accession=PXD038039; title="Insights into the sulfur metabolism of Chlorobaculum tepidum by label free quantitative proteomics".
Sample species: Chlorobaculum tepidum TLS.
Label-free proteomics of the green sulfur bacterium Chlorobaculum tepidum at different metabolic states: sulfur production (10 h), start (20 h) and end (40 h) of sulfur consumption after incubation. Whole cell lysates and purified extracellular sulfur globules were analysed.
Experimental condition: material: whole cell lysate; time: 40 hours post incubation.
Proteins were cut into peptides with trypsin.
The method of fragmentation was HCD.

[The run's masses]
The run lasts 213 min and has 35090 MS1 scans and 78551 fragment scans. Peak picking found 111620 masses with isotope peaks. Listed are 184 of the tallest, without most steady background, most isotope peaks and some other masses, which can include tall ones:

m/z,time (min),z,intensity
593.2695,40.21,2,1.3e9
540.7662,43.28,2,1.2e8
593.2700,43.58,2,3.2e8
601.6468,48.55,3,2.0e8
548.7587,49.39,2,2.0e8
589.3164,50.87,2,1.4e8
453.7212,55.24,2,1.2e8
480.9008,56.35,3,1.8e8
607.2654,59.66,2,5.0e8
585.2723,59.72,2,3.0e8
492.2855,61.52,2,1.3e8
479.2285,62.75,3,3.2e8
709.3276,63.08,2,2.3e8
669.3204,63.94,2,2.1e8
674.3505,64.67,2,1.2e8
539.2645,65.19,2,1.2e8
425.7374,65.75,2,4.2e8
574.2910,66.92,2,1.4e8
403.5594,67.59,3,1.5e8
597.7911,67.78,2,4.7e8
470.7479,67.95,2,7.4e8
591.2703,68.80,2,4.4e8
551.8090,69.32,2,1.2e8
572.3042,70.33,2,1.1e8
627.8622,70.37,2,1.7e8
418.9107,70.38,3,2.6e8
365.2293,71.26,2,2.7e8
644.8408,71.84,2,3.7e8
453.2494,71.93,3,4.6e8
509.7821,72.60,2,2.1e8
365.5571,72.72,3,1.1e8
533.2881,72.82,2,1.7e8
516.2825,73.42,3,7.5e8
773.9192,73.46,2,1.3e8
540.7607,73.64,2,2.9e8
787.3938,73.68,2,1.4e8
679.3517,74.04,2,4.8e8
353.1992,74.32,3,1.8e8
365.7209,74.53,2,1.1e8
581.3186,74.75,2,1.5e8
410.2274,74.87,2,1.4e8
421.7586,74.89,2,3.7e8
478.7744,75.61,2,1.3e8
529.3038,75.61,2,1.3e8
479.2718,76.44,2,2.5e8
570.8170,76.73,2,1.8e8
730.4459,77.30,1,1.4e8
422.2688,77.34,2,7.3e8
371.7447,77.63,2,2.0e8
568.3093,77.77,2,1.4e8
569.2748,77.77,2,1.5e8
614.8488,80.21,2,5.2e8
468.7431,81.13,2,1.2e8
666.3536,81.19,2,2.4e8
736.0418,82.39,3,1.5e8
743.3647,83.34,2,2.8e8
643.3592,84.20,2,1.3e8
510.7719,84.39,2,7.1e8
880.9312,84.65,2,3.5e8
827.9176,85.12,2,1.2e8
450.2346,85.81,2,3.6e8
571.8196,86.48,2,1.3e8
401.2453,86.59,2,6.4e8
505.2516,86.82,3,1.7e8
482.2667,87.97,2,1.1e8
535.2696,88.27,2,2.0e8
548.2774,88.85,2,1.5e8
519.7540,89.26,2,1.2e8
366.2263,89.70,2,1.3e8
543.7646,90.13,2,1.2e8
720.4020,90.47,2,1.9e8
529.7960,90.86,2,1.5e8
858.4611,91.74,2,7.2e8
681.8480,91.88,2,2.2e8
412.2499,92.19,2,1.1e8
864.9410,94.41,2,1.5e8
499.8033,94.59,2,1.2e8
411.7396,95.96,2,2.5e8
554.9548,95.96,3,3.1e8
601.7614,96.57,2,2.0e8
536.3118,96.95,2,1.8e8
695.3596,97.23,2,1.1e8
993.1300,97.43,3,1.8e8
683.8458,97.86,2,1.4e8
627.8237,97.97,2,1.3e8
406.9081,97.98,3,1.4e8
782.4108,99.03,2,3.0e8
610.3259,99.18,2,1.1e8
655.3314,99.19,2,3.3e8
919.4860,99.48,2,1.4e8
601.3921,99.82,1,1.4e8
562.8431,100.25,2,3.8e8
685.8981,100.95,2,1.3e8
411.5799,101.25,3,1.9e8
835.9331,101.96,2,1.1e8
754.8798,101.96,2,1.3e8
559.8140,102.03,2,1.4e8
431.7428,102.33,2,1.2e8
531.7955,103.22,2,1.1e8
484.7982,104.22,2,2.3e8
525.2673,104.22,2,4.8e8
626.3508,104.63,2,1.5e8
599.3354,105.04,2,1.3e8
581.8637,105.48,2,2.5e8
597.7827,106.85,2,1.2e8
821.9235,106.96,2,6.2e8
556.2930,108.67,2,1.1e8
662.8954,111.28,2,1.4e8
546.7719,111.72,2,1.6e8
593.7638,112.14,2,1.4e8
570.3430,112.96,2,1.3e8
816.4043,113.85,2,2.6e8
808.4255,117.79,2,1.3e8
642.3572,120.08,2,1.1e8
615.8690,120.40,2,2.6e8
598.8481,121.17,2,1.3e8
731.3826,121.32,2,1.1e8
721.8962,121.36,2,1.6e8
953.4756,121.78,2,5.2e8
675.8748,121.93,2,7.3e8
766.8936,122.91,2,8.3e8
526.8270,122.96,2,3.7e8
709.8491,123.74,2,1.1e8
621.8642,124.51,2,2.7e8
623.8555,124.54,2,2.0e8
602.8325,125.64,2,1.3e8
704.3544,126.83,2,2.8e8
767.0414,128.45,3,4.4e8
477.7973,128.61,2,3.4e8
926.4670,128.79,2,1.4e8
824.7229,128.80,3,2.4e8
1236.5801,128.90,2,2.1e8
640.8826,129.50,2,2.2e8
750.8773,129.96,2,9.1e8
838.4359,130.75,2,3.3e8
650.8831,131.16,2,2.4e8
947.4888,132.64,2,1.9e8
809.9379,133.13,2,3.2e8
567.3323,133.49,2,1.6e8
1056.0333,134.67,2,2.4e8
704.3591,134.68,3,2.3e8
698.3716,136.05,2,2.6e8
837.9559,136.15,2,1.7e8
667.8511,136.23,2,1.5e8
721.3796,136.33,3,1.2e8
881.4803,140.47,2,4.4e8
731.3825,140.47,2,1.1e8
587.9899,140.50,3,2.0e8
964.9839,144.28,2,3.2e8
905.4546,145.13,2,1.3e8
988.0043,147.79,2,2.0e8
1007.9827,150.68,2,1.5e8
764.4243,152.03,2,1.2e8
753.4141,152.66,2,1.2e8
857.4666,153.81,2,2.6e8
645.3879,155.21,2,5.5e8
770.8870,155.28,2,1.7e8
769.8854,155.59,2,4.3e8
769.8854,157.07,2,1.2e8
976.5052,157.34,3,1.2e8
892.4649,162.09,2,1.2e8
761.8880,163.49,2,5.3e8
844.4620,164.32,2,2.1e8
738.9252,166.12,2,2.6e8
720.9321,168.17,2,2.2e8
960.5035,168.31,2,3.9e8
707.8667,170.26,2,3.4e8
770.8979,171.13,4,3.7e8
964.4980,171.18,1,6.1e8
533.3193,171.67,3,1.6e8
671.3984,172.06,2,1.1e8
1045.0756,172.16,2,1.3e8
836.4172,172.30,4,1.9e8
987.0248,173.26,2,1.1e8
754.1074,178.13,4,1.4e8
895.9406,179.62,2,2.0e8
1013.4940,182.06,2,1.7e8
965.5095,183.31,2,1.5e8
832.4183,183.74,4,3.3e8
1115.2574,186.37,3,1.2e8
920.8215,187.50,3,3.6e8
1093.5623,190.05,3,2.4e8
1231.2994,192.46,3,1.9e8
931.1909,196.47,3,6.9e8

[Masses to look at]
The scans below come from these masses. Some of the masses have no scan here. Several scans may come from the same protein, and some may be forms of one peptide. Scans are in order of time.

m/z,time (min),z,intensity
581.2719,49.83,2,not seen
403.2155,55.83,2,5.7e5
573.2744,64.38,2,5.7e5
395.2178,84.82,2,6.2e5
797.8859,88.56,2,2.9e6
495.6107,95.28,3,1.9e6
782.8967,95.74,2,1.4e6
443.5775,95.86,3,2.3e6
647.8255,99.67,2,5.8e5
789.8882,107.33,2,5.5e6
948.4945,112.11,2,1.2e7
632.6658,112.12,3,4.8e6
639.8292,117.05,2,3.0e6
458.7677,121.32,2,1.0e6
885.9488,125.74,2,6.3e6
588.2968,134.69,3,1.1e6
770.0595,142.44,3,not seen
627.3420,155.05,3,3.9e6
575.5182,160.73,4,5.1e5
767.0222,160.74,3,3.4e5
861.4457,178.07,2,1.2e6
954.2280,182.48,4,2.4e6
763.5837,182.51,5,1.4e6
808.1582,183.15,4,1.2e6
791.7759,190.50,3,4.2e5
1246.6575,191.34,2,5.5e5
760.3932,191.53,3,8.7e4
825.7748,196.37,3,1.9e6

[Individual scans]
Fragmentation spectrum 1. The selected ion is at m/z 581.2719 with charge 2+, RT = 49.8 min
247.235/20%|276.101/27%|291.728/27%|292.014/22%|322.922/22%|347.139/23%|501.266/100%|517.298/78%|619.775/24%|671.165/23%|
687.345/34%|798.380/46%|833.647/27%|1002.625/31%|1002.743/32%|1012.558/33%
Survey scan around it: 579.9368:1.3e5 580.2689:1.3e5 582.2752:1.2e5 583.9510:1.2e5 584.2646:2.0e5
Assignment: M(+15.99)QAQWPQEK (99%)
From: Dephospho-CoA kinase (coaE, Q8KD46)
Explained peaks: 501.27 (y4); 798.38 (y6-NH3); 687.35 (y5); 276.10 (b2); 347.14 (b3)

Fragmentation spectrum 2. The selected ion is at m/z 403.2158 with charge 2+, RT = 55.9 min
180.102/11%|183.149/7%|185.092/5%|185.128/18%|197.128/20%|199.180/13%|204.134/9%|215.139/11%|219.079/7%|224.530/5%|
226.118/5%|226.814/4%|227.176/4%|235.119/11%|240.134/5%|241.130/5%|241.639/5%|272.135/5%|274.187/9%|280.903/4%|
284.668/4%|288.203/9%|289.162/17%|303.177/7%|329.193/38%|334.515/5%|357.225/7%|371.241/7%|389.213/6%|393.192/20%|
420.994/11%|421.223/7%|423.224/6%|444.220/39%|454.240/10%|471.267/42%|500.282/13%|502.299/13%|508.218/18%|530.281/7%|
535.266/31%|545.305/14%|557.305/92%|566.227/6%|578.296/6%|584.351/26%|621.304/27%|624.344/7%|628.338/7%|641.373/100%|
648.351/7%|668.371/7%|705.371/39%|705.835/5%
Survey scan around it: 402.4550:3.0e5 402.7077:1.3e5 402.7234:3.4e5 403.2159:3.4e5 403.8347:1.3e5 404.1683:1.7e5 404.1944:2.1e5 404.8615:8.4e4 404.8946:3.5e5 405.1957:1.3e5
Assignment: AILDAM(+15.99)R (90%)
From: Uncharacterized protein (CT1238, Q8KD19)
Explained peaks: 557.31 (y5-CH4SO); 444.22 (y4-CH4SO); 329.19 (y3-CH4SO); 621.30 (y5); 393.19 (y3); 185.13 (b2); 508.22 (y4)
Probably co-isolated: VGLNM(+15.99)VR, charge 2, m/z 402.72; its peaks: 274.19 (y2); 421.22 (y3); 535.27 (y4); 648.35 (y5); 705.37 (y6)

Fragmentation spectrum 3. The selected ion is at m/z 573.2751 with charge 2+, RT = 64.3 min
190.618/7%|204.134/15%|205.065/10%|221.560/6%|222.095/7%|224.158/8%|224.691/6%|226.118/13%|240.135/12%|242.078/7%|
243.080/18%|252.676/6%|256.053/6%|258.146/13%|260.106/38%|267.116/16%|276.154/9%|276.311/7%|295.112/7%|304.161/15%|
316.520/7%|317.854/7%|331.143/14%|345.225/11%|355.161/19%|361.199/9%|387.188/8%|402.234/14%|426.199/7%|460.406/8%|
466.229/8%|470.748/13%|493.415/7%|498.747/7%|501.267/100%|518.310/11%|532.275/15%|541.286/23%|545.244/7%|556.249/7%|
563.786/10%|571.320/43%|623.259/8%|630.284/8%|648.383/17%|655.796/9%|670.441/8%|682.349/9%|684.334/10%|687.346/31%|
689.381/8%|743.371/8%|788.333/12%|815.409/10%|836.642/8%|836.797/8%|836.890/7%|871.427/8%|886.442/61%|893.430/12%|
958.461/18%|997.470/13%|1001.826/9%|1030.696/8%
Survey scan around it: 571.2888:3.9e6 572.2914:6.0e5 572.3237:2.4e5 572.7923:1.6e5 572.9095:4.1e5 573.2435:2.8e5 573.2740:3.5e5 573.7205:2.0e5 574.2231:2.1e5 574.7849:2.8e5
Against scan 1, the neutral mass is about 15.99 Da lighter. Recurring here: that scan's y4 and y5. Moved by the same mass: scan 1's b2 to 260.11, b3 to 331.14.
Assignment: MQAQWPQEK (99%)
From: Dephospho-CoA kinase (coaE, Q8KD46)
Explained peaks: 501.27 (y4); 886.44 (y7); 260.11 (b2); 687.35 (y5); 355.16 (int PQE); 243.08 (b2-NH3); 331.14 (b3); 258.15 (y2-H2O); 997.47 (y8-NH3); 815.41 (y6); 276.15 (y2); 387.19 (y3-NH3); 498.75 (y8-H2O 2+)

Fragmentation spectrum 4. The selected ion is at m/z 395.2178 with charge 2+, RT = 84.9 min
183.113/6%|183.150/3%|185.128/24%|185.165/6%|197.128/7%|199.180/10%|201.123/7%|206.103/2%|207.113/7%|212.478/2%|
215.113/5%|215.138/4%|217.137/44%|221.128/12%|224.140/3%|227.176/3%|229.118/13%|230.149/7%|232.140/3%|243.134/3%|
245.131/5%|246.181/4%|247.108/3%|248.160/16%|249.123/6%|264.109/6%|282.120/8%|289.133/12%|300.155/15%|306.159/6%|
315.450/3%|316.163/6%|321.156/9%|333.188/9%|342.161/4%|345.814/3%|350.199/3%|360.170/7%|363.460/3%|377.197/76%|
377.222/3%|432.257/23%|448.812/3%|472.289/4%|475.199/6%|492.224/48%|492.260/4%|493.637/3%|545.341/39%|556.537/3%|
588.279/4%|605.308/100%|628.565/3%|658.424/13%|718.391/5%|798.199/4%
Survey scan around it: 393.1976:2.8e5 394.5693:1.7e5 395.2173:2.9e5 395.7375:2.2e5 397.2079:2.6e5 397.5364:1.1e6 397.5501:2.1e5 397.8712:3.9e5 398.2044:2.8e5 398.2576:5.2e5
Compared with scan 2, this peptide measures about 16.00 Da lighter. Recurring here: scan 2's b2. Shifted by that mass: that scan's y3 to 377.20, y4 to 492.22, y5 to 605.31.
Assignment: AILDAMR (99%)
From: Uncharacterized protein (CT1238, Q8KD19)
Explained peaks: 605.31 (y5); 377.20 (y3); 492.22 (y4); 185.13 (b2); 300.16 (int LDA); 229.12 (int LD); 289.13 (y2-NH3); 199.18 (int IL-CO); 201.12 (int LD-CO); 360.17 (y3-NH3); 475.20 (y4-NH3); 306.16 (y2); 718.39 (y6); 588.28 (y5-NH3); 227.18 (int IL)

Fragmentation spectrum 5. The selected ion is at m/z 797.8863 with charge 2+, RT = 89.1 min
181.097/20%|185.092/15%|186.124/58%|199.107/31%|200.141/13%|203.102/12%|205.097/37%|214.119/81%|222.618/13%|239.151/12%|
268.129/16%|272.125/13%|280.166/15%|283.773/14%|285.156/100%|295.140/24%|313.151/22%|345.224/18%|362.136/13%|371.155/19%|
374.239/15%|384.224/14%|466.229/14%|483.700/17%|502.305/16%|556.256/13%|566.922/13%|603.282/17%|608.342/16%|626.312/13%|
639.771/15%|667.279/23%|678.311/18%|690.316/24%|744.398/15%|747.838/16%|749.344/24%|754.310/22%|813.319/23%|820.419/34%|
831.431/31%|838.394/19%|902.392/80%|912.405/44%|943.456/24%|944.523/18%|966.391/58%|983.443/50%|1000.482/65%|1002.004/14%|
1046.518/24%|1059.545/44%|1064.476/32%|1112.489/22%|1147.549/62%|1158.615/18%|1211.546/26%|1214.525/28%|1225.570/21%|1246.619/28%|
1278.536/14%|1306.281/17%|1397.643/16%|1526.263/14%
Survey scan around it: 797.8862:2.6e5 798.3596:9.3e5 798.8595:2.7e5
Assignment: NVAVFGGGNTAM(+15.99)DAVR (90%)
From: Glutamate synthase, small subunit (gltD-1, Q8KF59)
Explained peaks: 285.16 (b3); 214.12 (b2); 1000.48 (y11-CH4SO); 1147.55 (y12-CH4SO); 186.12 (a2); 1064.48 (y11); 1246.62 (y13-CH4SO); 1211.55 (y12); 943.46 (y10-CH4SO); 345.22 (y3); 268.13 (b3-NH3); 384.22 (b4)

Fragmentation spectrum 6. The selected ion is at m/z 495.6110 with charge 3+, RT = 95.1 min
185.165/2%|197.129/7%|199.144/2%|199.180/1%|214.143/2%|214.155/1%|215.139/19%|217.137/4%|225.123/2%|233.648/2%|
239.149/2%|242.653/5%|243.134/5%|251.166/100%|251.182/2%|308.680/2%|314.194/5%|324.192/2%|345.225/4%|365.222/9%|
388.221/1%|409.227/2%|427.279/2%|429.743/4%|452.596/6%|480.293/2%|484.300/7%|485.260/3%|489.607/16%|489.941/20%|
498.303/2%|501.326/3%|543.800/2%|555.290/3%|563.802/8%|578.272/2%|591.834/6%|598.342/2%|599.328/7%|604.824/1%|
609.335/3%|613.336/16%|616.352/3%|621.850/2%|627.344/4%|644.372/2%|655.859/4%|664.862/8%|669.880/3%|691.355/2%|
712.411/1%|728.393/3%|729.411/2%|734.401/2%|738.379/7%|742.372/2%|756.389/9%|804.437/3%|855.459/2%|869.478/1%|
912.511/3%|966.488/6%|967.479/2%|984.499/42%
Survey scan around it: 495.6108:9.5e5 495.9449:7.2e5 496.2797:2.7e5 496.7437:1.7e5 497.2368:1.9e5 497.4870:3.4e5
Assignment: EIVREELDGLRR (99%)
From: Glutamate synthase, small subunit (gltD-1, Q8KF59)
Explained peaks: 251.17 (y4 2+); 984.50 (b8); 489.94 (precursor-H2O 3+ 13C); 215.14 (a2); 489.61 (precursor-H2O 3+); 613.34 (y10-NH3 2+); 756.39 (b6); 365.22 (y6 2+); 563.80 (y9-NH3 2+); 599.33 (y5-NH3); 484.30 (y4-NH3); 738.38 (b6-H2O); 452.60 (y11 3+); 966.49 (b8-H2O); 242.65 (y4-NH3 2+); 243.13 (b2); 314.19 (y2-NH3); 429.74 (y7 2+); 655.86 (b11 2+); 627.34 (b5); 609.34 (b5-H2O); 728.39 (a6); 501.33 (y4); 485.26 (y8-H2O 2+); 616.35 (y5); 669.88 (y11-NH3 2+); 621.85 (y10 2+); 967.48 (b8-NH3); 498.30 (b4); 427.28 (y3-NH3); 225.12 (b2-H2O); 308.68 (y5 2+); 214.14 (y3-NH3 2+); 480.29 (b4-H2O); 324.19 (b3-H2O); 598.34 (y5-H2O); 869.48 (b7); 712.41 (y6-NH3)

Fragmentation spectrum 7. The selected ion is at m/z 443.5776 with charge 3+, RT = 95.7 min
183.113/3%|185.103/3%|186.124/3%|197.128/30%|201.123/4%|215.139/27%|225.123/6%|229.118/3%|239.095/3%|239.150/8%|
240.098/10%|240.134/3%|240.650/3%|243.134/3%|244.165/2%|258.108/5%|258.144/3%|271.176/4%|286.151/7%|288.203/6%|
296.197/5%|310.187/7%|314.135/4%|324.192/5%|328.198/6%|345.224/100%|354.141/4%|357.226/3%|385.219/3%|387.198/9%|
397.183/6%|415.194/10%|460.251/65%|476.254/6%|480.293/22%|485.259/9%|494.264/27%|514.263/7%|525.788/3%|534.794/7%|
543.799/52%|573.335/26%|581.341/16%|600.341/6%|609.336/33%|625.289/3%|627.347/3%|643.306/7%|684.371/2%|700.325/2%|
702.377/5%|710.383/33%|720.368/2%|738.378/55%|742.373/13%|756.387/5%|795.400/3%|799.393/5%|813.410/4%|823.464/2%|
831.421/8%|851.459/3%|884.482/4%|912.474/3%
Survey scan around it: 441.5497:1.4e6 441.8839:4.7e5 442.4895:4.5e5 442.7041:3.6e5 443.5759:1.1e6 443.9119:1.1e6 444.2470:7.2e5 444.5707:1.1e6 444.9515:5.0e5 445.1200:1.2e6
Relative to scan 6, the neutral mass is about 156.10 Da lighter. The peaks in common include that scan's b2, b5 and b6. Moved by the same mass, divided by the ion's charge: that scan's y4 to 345.22 (y3 here), y5 to 460.25 (y4 here), y10 2+ to 543.80 (y9 2+ here).
Assignment: EIVREELDGLR (99%)
From: Glutamate synthase, small subunit (gltD-1, Q8KF59)
Explained peaks: 345.22 (y3); 460.25 (y4); 738.38 (b6-H2O); 543.80 (y9 2+); 609.34 (b5-H2O); 215.14 (a2); 494.26 (y8 2+); 573.34 (y5); 480.29 (b4-H2O); 415.19 (int REE); 485.26 (y8-H2O 2+); 831.42 (y7); 514.26 (int VREE); 534.79 (y9-H2O 2+); 286.15 (int RE); 397.18 (int REE-H2O); 288.20 (y2); 328.20 (y3-NH3); 600.34 (y10 2+); 225.12 (b2-H2O); 702.38 (y6); 324.19 (b3-H2O); 756.39 (b6); 271.18 (y2-NH3); 813.41 (y7-H2O); 201.12 (int LD-CO); 240.65 (b4-H2O 2+); 243.13 (b2); 851.46 (b7-H2O); 627.35 (b5); 385.22 (int VRE); 229.12 (int LD); 684.37 (y6-H2O)

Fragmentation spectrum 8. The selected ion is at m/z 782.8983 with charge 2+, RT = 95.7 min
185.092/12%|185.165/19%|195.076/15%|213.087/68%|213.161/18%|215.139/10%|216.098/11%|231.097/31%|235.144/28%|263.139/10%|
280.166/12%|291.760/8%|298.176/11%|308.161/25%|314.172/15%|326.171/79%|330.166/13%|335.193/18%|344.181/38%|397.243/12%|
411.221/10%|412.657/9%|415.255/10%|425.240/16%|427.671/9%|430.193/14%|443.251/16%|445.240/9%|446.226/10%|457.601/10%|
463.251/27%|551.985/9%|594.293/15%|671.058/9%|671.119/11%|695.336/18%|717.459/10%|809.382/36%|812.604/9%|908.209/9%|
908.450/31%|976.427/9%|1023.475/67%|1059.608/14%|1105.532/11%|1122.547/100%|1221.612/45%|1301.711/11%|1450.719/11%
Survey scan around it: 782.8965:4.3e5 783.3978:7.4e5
Assignment: ETIVVDVNTMQTSK (99%)
From: Glutamate synthase, small subunit (gltD-1, Q8KF59)
Explained peaks: 1122.55 (y10); 326.17 (b3-H2O); 213.09 (b2-H2O); 1023.48 (y9); 1221.61 (y11); 344.18 (b3); 809.38 (y7); 231.10 (b2); 908.45 (y8); 463.25 (y4); 185.17 (int IV-CO); 213.16 (int IV); 335.19 (y3); 695.34 (y6); 425.24 (b4-H2O); 443.25 (b4); 314.17 (int VVD); 594.29 (y5); 430.19 (int DVNT); 216.10 (int NT); 446.23 (y4-NH3); 415.26 (a4); 215.14 (int TI); 445.24 (y4-H2O)

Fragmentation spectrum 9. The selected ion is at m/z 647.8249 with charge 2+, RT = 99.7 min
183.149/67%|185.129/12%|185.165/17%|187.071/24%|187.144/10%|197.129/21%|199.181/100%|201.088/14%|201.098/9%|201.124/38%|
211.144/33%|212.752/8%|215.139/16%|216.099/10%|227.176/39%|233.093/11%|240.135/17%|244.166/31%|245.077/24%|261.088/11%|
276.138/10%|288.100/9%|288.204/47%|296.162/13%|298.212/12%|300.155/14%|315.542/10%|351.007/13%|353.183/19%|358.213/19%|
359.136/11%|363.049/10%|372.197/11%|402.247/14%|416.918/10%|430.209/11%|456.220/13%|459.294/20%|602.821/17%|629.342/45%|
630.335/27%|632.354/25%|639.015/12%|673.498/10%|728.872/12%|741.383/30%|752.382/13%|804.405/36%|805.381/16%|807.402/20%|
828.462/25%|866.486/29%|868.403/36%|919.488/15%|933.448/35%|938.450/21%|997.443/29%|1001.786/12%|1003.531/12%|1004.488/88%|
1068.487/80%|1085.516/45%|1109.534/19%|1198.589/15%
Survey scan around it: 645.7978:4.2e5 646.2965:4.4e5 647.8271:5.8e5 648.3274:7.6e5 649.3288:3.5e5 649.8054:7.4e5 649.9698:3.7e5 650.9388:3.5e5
Assignment: LIAEGDFM(+15.99)GAVR (90%)
From: Glutamate synthase, small subunit (gltD-1, Q8KF59)
Explained peaks: 199.18 (a2); 1004.49 (y10-CH4SO); 1068.49 (y10); 227.18 (b2); 804.41 (y8-CH4SO); 868.40 (y8); 933.45 (y9-CH4SO); 997.44 (y9); 632.35 (y6-CH4SO); 402.25 (y4); 298.21 (b3)

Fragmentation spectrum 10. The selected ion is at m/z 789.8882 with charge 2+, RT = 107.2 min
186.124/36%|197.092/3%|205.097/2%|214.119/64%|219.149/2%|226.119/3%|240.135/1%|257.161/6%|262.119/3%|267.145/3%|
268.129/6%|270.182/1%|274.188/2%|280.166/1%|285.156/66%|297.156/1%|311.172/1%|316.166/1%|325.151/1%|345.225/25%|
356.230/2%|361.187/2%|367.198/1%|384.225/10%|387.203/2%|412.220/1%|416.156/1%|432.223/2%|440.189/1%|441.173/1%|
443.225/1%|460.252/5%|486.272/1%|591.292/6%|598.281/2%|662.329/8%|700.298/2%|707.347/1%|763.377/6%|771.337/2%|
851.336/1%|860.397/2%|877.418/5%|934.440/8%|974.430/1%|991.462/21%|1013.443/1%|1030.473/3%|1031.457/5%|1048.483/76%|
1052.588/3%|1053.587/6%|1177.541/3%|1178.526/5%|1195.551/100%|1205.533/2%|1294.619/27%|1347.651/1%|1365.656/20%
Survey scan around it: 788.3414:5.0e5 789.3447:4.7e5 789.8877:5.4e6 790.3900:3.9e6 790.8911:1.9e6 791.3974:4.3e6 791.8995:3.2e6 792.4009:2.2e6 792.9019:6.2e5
Compared with scan 5, this peptide measures about 16.00 Da lighter. The peaks in common include that scan's b2, b3, b4 and y3. Shifted by that mass: that scan's y11 to 1048.48, y12 to 1195.55.
Assignment: NVAVFGGGNTAMDAVR (99%)
From: Glutamate synthase, small subunit (gltD-1, Q8KF59)
Explained peaks: 1195.55 (y12); 1048.48 (y11); 285.16 (b3); 214.12 (b2); 186.12 (a2); 1294.62 (y13); 345.23 (y3); 991.46 (y10); 1365.66 (y14); 384.23 (b4); 934.44 (y9); 662.33 (y6); 591.29 (y5); 268.13 (b3-NH3); 257.16 (a3); 763.38 (y7); 877.42 (y8); 1031.46 (y11-NH3); 460.25 (y4); 1178.53 (y12-NH3); 267.15 (b3-H2O); 1177.54 (y12-H2O); 197.09 (b2-NH3); 1030.47 (y11-H2O); 262.12 (int FGG); 356.23 (a4); 860.40 (y8-NH3); 598.28 (y12 2+); 274.19 (y2); 205.10 (int FG); 361.19 (int VFGG); 367.20 (b4-NH3); 270.18 (int VAV); 974.43 (y10-NH3); 443.23 (y4-NH3); 1347.65 (y14-H2O)

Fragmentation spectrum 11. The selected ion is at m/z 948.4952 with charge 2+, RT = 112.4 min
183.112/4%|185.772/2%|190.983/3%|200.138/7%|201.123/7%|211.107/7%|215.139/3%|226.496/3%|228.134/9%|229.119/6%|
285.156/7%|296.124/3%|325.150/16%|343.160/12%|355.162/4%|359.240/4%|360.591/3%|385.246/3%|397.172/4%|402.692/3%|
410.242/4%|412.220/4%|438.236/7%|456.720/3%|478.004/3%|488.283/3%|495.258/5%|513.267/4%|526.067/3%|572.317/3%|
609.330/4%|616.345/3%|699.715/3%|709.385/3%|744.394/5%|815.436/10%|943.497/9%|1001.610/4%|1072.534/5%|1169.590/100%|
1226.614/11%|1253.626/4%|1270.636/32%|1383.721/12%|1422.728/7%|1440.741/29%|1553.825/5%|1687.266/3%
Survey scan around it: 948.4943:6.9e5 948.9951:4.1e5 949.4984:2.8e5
Assignment: EVNLGLTPEQAQQEALR (99%)
From: Glutamate synthase, small subunit (gltD-1, Q8KF59)
Explained peaks: 1169.59 (y10); 1270.64 (y11); 1440.74 (y13); 325.15 (b3-H2O); 1383.72 (y12); 343.16 (b3); 815.44 (y7); 228.13 (int NL); 943.50 (y8); 211.11 (b2-H2O); 285.16 (int NLG); 200.14 (int NL-CO); 438.24 (b4-H2O); 1422.73 (y13-H2O); 201.12 (a2); 229.12 (b2); 495.26 (b5-H2O); 744.39 (y6); 1072.53 (y9); 1553.83 (y14); 513.27 (b5); 355.16 (int PEQ); 359.24 (y3); 609.33 (b6-NH3); 709.39 (b7-H2O); 616.35 (y5); 385.25 (int LGLT); 215.14 (int LT); 488.28 (y4)

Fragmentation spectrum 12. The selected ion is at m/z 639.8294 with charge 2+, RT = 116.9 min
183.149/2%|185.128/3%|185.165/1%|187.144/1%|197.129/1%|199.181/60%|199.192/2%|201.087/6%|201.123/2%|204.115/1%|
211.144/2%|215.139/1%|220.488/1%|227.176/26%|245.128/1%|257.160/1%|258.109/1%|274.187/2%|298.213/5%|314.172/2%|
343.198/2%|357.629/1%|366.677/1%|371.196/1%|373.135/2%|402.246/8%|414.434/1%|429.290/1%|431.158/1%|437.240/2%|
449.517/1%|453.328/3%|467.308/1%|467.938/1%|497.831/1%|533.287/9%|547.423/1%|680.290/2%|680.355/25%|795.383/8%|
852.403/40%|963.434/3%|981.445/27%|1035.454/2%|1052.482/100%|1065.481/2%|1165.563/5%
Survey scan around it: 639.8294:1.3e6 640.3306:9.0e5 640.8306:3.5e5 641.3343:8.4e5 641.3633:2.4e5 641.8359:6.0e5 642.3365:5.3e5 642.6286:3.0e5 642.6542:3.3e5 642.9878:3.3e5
Relative to scan 9, the neutral mass is about 15.99 Da lighter. The peaks in common include scan 9's b2, b3 and y4. Moved by the same mass: that scan's y8 to 852.40, y9 to 981.45, y10 to 1052.48.
Assignment: LIAEGDFMGAVR (99%)
From: Glutamate synthase, small subunit (gltD-1, Q8KF59)
Explained peaks: 1052.48 (y10); 199.18 (a2); 852.40 (y8); 981.45 (y9); 227.18 (b2); 680.36 (y6); 533.29 (y5); 402.25 (y4); 795.38 (y7); 201.09 (int AE); 298.21 (b3); 1165.56 (y11); 963.43 (y9-H2O); 185.13 (int IA); 274.19 (y2); 314.17 (int IAE); 1035.45 (y10-NH3); 373.14 (int AEGD); 257.16 (y2-NH3); 371.20 (int IAEG); 258.11 (int AEG)

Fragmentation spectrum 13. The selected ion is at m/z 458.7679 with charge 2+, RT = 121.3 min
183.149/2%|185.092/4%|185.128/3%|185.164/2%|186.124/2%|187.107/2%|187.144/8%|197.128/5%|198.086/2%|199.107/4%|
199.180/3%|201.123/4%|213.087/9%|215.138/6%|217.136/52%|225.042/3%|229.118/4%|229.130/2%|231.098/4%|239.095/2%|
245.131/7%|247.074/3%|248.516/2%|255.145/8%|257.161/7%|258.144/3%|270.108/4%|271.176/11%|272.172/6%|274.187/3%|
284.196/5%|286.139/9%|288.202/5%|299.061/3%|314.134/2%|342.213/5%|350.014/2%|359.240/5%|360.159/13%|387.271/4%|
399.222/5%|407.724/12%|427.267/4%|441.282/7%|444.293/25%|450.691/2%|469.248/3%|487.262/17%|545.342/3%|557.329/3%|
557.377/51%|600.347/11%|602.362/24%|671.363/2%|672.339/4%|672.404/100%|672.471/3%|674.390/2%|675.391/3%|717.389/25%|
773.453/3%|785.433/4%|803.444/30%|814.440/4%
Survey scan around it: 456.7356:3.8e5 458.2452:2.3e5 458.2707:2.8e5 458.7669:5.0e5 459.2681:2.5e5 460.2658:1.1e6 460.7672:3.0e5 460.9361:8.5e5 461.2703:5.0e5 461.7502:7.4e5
Assignment: LMDLGLVR (99%)
From: Ferrous iron transport protein A (feoA-2, Q8KGB1)
Explained peaks: 672.40 (y6); 217.14 (a2); 557.38 (y5); 803.44 (y7); 444.29 (y4); 360.16 (b3); 286.14 (int DLG); 245.13 (b2); 257.16 (y2-NH3); 399.22 (int DLGL); 284.20 (int LGL); 201.12 (int DL-CO); 785.43 (y7-H2O); 427.27 (y4-NH3); 229.12 (int DL); 387.27 (y3); 274.19 (y2); 247.07 (int MD)

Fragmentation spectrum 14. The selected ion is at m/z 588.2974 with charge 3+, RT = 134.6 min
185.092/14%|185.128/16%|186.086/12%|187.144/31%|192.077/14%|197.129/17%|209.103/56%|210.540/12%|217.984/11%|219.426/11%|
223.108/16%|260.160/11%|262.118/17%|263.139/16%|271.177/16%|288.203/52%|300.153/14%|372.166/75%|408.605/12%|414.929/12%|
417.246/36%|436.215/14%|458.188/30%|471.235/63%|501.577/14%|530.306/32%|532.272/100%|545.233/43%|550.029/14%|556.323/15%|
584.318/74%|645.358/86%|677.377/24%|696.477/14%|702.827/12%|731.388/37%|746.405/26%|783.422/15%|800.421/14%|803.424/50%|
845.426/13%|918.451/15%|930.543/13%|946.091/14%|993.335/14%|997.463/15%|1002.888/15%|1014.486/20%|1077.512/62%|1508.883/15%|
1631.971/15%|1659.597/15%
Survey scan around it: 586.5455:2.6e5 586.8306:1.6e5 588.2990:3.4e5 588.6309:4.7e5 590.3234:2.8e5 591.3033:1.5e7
Assignment: AHYVIFNDGTLDELR (99%)
From: Dephospho-CoA kinase (coaE, Q8KD46)
Explained peaks: 532.27 (y4); 645.36 (y5); 372.17 (b3); 584.32 (b5); 471.24 (b4); 209.10 (b2); 288.20 (y2); 803.42 (y7); 731.39 (b6); 417.25 (y3); 746.41 (y6); 1014.49 (y9-H2O); 262.12 (int FN); 263.14 (int YV); 271.18 (y2-NH3); 918.45 (y8); 556.32 (a5); 845.43 (b7)

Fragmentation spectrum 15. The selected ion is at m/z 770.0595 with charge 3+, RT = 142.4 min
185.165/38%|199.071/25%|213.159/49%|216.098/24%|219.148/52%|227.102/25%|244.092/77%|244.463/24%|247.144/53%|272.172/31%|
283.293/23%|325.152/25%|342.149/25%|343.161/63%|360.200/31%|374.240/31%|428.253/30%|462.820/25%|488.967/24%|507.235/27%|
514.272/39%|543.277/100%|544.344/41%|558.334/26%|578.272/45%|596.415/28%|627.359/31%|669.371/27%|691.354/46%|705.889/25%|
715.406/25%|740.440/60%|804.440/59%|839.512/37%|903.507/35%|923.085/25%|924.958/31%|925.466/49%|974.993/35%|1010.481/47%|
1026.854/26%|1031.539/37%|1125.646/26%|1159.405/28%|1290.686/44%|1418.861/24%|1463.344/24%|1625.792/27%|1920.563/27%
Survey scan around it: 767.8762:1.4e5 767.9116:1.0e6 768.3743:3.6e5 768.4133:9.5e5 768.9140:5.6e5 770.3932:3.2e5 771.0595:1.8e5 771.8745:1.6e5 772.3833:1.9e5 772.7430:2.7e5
Assignment: ENVYAGGDIVTGGATVILAM(+15.99)GAGR (90%)
From: Glutamate synthase, small subunit (gltD-1, Q8KF59)
Explained peaks: 244.09 (b2); 343.16 (b3); 740.44 (y8-CH4SO); 804.44 (y8); 691.35 (y7); 578.27 (y6); 1290.69 (y14); 514.27 (y6-CH4SO); 839.51 (y9-CH4SO); 974.99 (y21-NH3 2+); 903.51 (y9); 360.20 (y4); 627.36 (y7-CH4SO); 507.24 (y5); 325.15 (b3-H2O); 216.10 (a2)

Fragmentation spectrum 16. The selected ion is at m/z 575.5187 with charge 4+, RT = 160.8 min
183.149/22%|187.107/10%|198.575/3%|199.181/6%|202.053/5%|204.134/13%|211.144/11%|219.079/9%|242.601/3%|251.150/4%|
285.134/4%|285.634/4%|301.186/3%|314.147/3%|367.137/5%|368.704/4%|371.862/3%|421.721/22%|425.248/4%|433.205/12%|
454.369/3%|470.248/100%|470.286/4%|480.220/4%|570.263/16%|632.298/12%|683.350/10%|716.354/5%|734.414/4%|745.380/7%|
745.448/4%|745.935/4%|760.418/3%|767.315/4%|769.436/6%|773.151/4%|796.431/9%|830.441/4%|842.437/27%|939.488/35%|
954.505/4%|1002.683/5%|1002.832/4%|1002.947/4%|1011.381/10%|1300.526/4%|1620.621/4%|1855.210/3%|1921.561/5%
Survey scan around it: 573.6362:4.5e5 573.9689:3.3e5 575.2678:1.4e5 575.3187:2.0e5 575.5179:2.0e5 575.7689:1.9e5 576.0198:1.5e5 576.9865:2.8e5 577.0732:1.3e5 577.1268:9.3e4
Assignment: SVDGFFHYEDFSALLHNDGK via the M+1 peak (90%)
From: Uncharacterized protein (CT1238, Q8KD19)
Explained peaks: 570.26 (y5); 204.13 (y2); 433.21 (y4); 683.35 (y6); 187.11 (b2); 796.43 (y7); 285.63 (y5 2+); 954.51 (y9)

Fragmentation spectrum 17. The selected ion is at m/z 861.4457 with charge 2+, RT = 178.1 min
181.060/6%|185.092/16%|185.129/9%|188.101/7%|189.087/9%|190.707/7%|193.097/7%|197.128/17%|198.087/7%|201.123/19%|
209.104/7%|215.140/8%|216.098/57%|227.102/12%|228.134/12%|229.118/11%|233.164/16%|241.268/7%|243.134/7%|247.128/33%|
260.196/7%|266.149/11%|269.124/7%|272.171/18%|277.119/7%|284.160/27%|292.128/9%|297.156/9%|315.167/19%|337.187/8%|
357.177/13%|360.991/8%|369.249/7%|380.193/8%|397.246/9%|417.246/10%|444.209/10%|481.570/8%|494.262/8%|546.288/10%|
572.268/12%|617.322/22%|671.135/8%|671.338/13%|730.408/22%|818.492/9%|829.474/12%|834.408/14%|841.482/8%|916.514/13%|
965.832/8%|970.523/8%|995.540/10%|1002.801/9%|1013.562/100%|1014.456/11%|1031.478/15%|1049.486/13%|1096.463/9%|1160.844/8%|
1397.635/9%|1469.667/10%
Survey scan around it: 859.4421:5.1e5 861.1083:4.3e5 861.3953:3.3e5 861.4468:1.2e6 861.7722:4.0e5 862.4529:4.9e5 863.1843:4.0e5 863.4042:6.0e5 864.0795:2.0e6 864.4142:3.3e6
Assignment: SQVEQVYQSLLTVVE (90%)
From: Dephospho-CoA kinase (coaE, Q8KD46)
Explained peaks: 216.10 (b2); 247.13 (y2); 315.17 (b3); 1031.48 (b9-H2O); 834.41 (b7); 1049.49 (b9); 671.34 (b6); 357.18 (int QVE); 572.27 (b5); 229.12 (y2-H2O); 444.21 (b4); 297.16 (b3-H2O); 198.09 (b2-H2O); 188.10 (a2)
Probably co-isolated: TSIGYYAHIEFDAVPSVIAEIER, charge 3, m/z 860.77; its peaks: 189.09 (b2); 417.25 (y3); 546.29 (y4); 617.32 (y5); 730.41 (y6); 829.47 (y7); 916.51 (y8); 1013.56 (y9); 1397.64 (b12)

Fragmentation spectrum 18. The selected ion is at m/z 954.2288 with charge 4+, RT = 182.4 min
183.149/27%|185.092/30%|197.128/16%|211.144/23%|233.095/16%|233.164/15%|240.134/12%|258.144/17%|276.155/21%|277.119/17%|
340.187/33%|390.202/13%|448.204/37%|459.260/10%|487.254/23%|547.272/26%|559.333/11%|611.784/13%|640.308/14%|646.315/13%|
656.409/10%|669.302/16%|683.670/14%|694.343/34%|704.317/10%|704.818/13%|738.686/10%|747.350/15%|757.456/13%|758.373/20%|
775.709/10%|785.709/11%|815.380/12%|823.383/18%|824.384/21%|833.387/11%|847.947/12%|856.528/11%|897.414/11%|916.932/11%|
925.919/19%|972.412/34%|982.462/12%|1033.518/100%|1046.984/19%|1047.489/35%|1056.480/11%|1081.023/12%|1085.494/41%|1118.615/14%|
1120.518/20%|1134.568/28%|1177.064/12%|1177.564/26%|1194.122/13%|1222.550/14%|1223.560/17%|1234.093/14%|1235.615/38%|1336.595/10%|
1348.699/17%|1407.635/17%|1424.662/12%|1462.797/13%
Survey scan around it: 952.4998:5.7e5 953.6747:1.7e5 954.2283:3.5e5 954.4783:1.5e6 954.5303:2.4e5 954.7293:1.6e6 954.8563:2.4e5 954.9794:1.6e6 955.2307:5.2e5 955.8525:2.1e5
Assignment: EMPAREEEIHNAKEEGIEFLLLTTPLEFVGDEK (99%)
From: Glutamate synthase, small subunit (gltD-1, Q8KF59)
Explained peaks: 1033.52 (y9); 1085.49 (b9); 1235.62 (y11); 448.20 (y4); 1047.49 (b18 2+ 13C); 694.34 (y6); 972.41 (b8); 340.19 (int PLE); 1134.57 (y10); 183.15 (int PL-CO); 1177.56 (b20 2+ 13C); 547.27 (y5); 487.25 (int PLEF); 211.14 (int PL); 276.16 (y2); 1120.52 (b19 2+); 925.92 (b16 2+); 1046.98 (b18 2+); 823.38 (y7); 1223.56 (b10 13C); 1348.70 (y12); 1407.64 (b12); 258.14 (y2-H2O); 277.12 (int EF); 233.10 (a2); 747.35 (b19 3+); 1222.55 (b10); 704.82 (b12 2+ 13C); 611.78 (b10 2+); 390.20 (int IEF); 1177.06 (b20 2+); 982.46 (b17 2+); 897.41 (b15 2+); 704.32 (b12 2+); 1336.60 (b11)

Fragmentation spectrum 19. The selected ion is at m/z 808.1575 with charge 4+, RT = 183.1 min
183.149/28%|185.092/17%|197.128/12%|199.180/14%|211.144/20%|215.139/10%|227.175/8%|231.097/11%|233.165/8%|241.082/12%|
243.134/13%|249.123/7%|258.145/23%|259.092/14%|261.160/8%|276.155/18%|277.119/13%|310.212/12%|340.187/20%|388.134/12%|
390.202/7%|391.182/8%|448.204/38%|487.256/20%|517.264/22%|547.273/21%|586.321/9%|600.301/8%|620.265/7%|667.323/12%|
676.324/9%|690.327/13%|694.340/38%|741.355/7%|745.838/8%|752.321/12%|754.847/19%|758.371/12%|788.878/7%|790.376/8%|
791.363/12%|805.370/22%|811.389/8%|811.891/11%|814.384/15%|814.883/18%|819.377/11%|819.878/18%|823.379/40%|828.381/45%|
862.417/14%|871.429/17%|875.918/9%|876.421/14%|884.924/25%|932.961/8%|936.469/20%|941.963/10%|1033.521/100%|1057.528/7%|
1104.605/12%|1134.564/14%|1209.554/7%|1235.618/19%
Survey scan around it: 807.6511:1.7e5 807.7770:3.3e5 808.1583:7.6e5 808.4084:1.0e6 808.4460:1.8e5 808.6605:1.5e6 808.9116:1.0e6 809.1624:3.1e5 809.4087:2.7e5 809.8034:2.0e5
Against scan 18, this peptide measures about 584.29 Da lighter. Shared peaks include that scan's y2, y4, y5, y6, y7, y9, y10 and y11. Shifted by that mass, divided by the ion's charge: scan 18's b8 to 388.13 (b3 here), b11 to 752.32 (b6 here), b17 2+ to 690.33 (b12 2+ here), b18 2+ to 754.85 (b13 2+ here), b19 2+ to 828.38 (b14 2+ here).
Assignment: EEEIHNAKEEGIEFLLLTTPLEFVGDEK (99%)
From: Glutamate synthase, small subunit (gltD-1, Q8KF59)
Explained peaks: 1033.52 (y9); 828.38 (b14 2+); 823.38 (y7); 448.20 (y4); 694.34 (y6); 183.15 (int PL-CO); 884.92 (b15 2+); 258.15 (y2-H2O); 517.26 (y9 2+); 805.37 (y7-H2O); 547.27 (y5); 211.14 (int PL); 487.26 (int PLEF); 340.19 (int PLE); 936.47 (y8); 754.85 (b13 2+); 1235.62 (y11); 276.16 (y2); 819.88 (b14-H2O 2+ 13C); 876.42 (b15-H2O 2+ 13C); 1134.56 (y10); 259.09 (b2); 199.18 (int LL-CO); 690.33 (b12 2+); 243.13 (int EI); 277.12 (int EF); 241.08 (b2-H2O); 388.13 (b3); 197.13 (int LT-H2O); 752.32 (b6); 819.38 (b14-H2O 2+); 231.10 (a2); 215.14 (int LT); 875.92 (b15-H2O 2+); 676.32 (y6-H2O); 586.32 (int PLEFV); 233.17 (int FL-CO); 745.84 (b13-H2O 2+); 227.18 (int LL); 261.16 (int FL); 391.18 (y3); 390.20 (int IEF); 620.27 (b5-H2O); 249.12 (int EF-CO)

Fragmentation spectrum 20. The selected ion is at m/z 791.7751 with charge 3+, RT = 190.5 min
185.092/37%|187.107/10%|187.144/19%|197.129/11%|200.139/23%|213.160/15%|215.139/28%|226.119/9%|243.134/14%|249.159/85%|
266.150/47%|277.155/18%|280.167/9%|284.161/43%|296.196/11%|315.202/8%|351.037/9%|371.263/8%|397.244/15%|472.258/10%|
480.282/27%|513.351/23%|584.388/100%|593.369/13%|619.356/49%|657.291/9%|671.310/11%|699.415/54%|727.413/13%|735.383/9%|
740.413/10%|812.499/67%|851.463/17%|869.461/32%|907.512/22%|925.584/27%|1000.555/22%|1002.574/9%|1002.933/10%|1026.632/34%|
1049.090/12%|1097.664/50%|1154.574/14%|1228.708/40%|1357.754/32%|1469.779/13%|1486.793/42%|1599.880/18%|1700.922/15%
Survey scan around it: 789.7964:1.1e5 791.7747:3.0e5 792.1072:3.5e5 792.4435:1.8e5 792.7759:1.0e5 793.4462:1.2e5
Assignment: YLPSVLTIEEMATLLDAPLKR (99%)
From: Tyrosine recombinase XerD (xerD, Q8KET0)
Explained peaks: 584.39 (y5); 249.16 (a2); 812.50 (y7); 699.42 (y6); 1097.66 (y10); 266.15 (int PSV-H2O); 284.16 (int PSV); 1486.79 (y13); 1228.71 (y11); 185.09 (int PS); 1026.63 (y9); 1357.75 (y12); 215.14 (int LT); 925.58 (y8); 200.14 (y3-NH3 2+); 513.35 (y4); 1000.56 (y18 2+); 907.51 (y16 2+); 187.14 (int LT-CO); 277.16 (b2); 1599.88 (y14); 1700.92 (y15); 397.24 (int LPSV); 213.16 (int VL); 243.13 (int IE); 1469.78 (y13-NH3); 1049.09 (y19 2+); 197.13 (int LT-H2O); 187.11 (int SV); 735.38 (y13-NH3 2+)

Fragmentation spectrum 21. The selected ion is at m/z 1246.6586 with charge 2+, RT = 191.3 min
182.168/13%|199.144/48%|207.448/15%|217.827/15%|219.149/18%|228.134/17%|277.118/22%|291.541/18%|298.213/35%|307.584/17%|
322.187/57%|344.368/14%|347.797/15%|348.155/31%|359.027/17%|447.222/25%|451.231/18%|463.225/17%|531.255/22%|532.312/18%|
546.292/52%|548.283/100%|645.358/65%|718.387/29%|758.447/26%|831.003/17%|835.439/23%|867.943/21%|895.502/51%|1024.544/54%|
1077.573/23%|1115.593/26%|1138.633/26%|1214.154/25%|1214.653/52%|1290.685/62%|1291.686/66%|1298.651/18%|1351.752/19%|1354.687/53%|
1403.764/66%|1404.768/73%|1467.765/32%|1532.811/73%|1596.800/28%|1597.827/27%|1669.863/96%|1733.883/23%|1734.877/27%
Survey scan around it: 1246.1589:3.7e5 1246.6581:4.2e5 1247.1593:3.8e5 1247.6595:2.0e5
Assignment: VVVFEALHELGGVLM(+15.99)YGIPEFR via the M+1 peak (99%)
From: Glutamate synthase, small subunit (gltD-1, Q8KF59)
Explained peaks: 548.28 (y4); 1669.86 (y15-CH4SO); 1532.81 (y14-CH4SO); 1404.77 (y13-CH4SO 13C); 1291.69 (y12-CH4SO 13C); 1403.76 (y13-CH4SO); 645.36 (b6); 1290.69 (y12-CH4SO); 322.19 (y2); 1024.54 (b9); 1354.69 (y12); 1214.65 (precursor-CH4SO 2+ 13C); 895.50 (b8); 199.14 (b2); 298.21 (b3); 1467.77 (y13); 348.16 (int FEA); 718.39 (y6); 1596.80 (y14); 1734.88 (y15 13C); 758.45 (b7); 447.22 (int VFEA); 1214.15 (precursor-CH4SO 2+); 1077.57 (y9-CH4SO); 1733.88 (y15); 531.26 (y4-NH3); 451.23 (y3); 228.13 (int LGG)

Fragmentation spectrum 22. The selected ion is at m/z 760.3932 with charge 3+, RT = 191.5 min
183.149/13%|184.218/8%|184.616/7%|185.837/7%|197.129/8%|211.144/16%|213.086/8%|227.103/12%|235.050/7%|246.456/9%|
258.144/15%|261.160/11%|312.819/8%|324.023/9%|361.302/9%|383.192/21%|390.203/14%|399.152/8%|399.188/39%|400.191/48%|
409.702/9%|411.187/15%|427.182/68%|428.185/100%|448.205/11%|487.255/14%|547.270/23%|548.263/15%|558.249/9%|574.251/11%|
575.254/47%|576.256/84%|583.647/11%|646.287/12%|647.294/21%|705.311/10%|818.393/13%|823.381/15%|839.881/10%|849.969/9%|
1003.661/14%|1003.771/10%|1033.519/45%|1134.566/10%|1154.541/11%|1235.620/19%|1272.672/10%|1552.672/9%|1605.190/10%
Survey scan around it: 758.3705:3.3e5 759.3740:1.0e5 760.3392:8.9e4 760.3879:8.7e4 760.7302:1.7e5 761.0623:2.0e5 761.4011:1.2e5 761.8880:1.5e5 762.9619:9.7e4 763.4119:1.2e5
Relative to scan 19, the neutral mass is about 950.44 Da lighter. Shared peaks include scan 19's y4, y5, y7, y9, y10 and y11.
Assignment: EEGIEFLLLTTPLEFVGDEK (90%)
From: Glutamate synthase, small subunit (gltD-1, Q8KF59)
Explained peaks: 1033.52 (y9); 547.27 (y5); 1235.62 (y11); 258.14 (y2-H2O); 823.38 (y7); 411.19 (b4-H2O); 390.20 (int IEF); 487.26 (int PLEF); 818.39 (b7); 448.21 (y4); 705.31 (b6); 1134.57 (y10); 558.25 (b5)

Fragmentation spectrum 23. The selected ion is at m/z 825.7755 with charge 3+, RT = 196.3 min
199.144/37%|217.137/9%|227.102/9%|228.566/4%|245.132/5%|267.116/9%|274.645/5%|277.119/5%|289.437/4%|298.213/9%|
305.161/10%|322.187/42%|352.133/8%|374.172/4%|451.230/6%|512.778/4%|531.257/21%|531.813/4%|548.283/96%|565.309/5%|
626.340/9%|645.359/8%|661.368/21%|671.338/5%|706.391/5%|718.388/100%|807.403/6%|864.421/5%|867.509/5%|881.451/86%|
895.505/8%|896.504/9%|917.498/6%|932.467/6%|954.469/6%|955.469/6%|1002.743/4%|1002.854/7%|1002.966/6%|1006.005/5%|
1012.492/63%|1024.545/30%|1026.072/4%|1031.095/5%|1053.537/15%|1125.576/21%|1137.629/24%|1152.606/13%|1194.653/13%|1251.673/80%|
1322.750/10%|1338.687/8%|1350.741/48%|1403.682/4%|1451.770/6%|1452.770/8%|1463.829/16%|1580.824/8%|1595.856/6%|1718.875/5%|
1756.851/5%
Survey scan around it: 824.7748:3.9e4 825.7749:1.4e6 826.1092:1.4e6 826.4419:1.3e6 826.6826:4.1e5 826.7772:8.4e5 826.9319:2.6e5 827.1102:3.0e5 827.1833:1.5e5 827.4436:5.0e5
Assignment: VVVFEALHELGGVLMYGIPEFR (99%)
From: Glutamate synthase, small subunit (gltD-1, Q8KF59)
Explained peaks: 718.39 (y6); 548.28 (y4); 881.45 (y7); 1251.67 (b12); 1012.49 (y8); 1350.74 (b13); 322.19 (y2); 199.14 (b2); 1024.55 (b9); 1137.63 (b10); 1125.58 (y9); 661.37 (y5); 531.26 (y4-NH3); 1463.83 (b14); 1194.65 (b11); 1322.75 (a13); 305.16 (y2-NH3); 896.50 (b8 13C); 626.34 (b12 2+); 298.21 (b3); 227.10 (int PE); 217.14 (int LM-CO); 895.51 (b8); 1338.69 (y12); 1452.77 (y13 13C); 645.36 (b6); 352.13 (int MYG); 1580.82 (y14); 451.23 (y3); 1451.77 (y13); 245.13 (int LM); 864.42 (y7-NH3); 274.65 (y4 2+); 867.51 (a8); 277.12 (int FE); 512.78 (b9 2+); 374.17 (int PEF)

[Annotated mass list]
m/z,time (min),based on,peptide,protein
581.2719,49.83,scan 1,M(+15.99)QAQWPQEK,coaE
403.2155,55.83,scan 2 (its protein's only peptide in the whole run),AILDAM(+15.99)R,Uncharacterized protein (Q8KD19) (rests on one peptide)
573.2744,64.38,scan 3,MQAQWPQEK,coaE
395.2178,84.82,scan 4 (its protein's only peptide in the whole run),AILDAMR,Uncharacterized protein (Q8KD19) (rests on one peptide)
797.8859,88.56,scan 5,NVAVFGGGNTAM(+15.99)DAVR,gltD-1
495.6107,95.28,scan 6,EIVREELDGLRR,gltD-1
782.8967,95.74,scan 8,ETIVVDVNTMQTSK,gltD-1
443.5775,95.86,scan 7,EIVREELDGLR,gltD-1
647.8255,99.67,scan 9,LIAEGDFM(+15.99)GAVR,gltD-1
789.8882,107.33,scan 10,NVAVFGGGNTAMDAVR,gltD-1
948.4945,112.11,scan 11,EVNLGLTPEQAQQEALR,gltD-1
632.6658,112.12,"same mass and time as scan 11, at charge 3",EVNLGLTPEQAQQEALR,gltD-1
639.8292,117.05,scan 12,LIAEGDFMGAVR,gltD-1
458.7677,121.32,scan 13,LMDLGLVR,feoA-2
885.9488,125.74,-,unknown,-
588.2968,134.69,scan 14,AHYVIFNDGTLDELR,coaE
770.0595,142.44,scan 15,ENVYAGGDIVTGGATVILAM(+15.99)GAGR,gltD-1
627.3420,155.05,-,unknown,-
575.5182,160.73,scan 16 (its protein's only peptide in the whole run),SVDGFFHYEDFSALLHNDGK via the M+1 peak,Uncharacterized protein (Q8KD19) (rests on one peptide)
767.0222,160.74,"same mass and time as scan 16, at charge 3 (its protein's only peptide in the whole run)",SVDGFFHYEDFSALLHNDGK via the M+1 peak,Uncharacterized protein (Q8KD19) (rests on one peptide)
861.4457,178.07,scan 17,SQVEQVYQSLLTVVE,coaE
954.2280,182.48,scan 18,EMPAREEEIHNAKEEGIEFLLLTTPLEFVGDEK,gltD-1
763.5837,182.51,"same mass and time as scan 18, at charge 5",EMPAREEEIHNAKEEGIEFLLLTTPLEFVGDEK,gltD-1
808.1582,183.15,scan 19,EEEIHNAKEEGIEFLLLTTPLEFVGDEK,gltD-1
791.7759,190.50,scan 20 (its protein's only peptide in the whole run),YLPSVLTIEEMATLLDAPLKR,xerD (rests on one peptide)
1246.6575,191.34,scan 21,VVVFEALHELGGVLM(+15.99)YGIPEFR via the M+1 peak,gltD-1
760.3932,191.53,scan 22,EEGIEFLLLTTPLEFVGDEK,gltD-1
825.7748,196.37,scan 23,VVVFEALHELGGVLMYGIPEFR,gltD-1

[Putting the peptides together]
- Scans 1, 3, 14 and 17: 3 peptides of Dephospho-CoA kinase (coaE, Q8KD46). These scans cover residues 166-174 and 179-208 of its 208 residues.
- Scans 2, 4 and 16: 2 peptides of Uncharacterized protein (CT1238, Q8KD19). These scans cover residues 25-31 and 64-83 of its 129 residues.
- Scans 5, 6, 7, 8, 9, 10, 11, 12, 15, 18, 19, 21, 22 and 23: 11 peptides of Glutamate synthase, small subunit (gltD-1, Q8KF59). These scans cover residues 22-38, 63-74, 164-185, 189-200, 284-299, 319-351 and 415-452 of its 472 residues.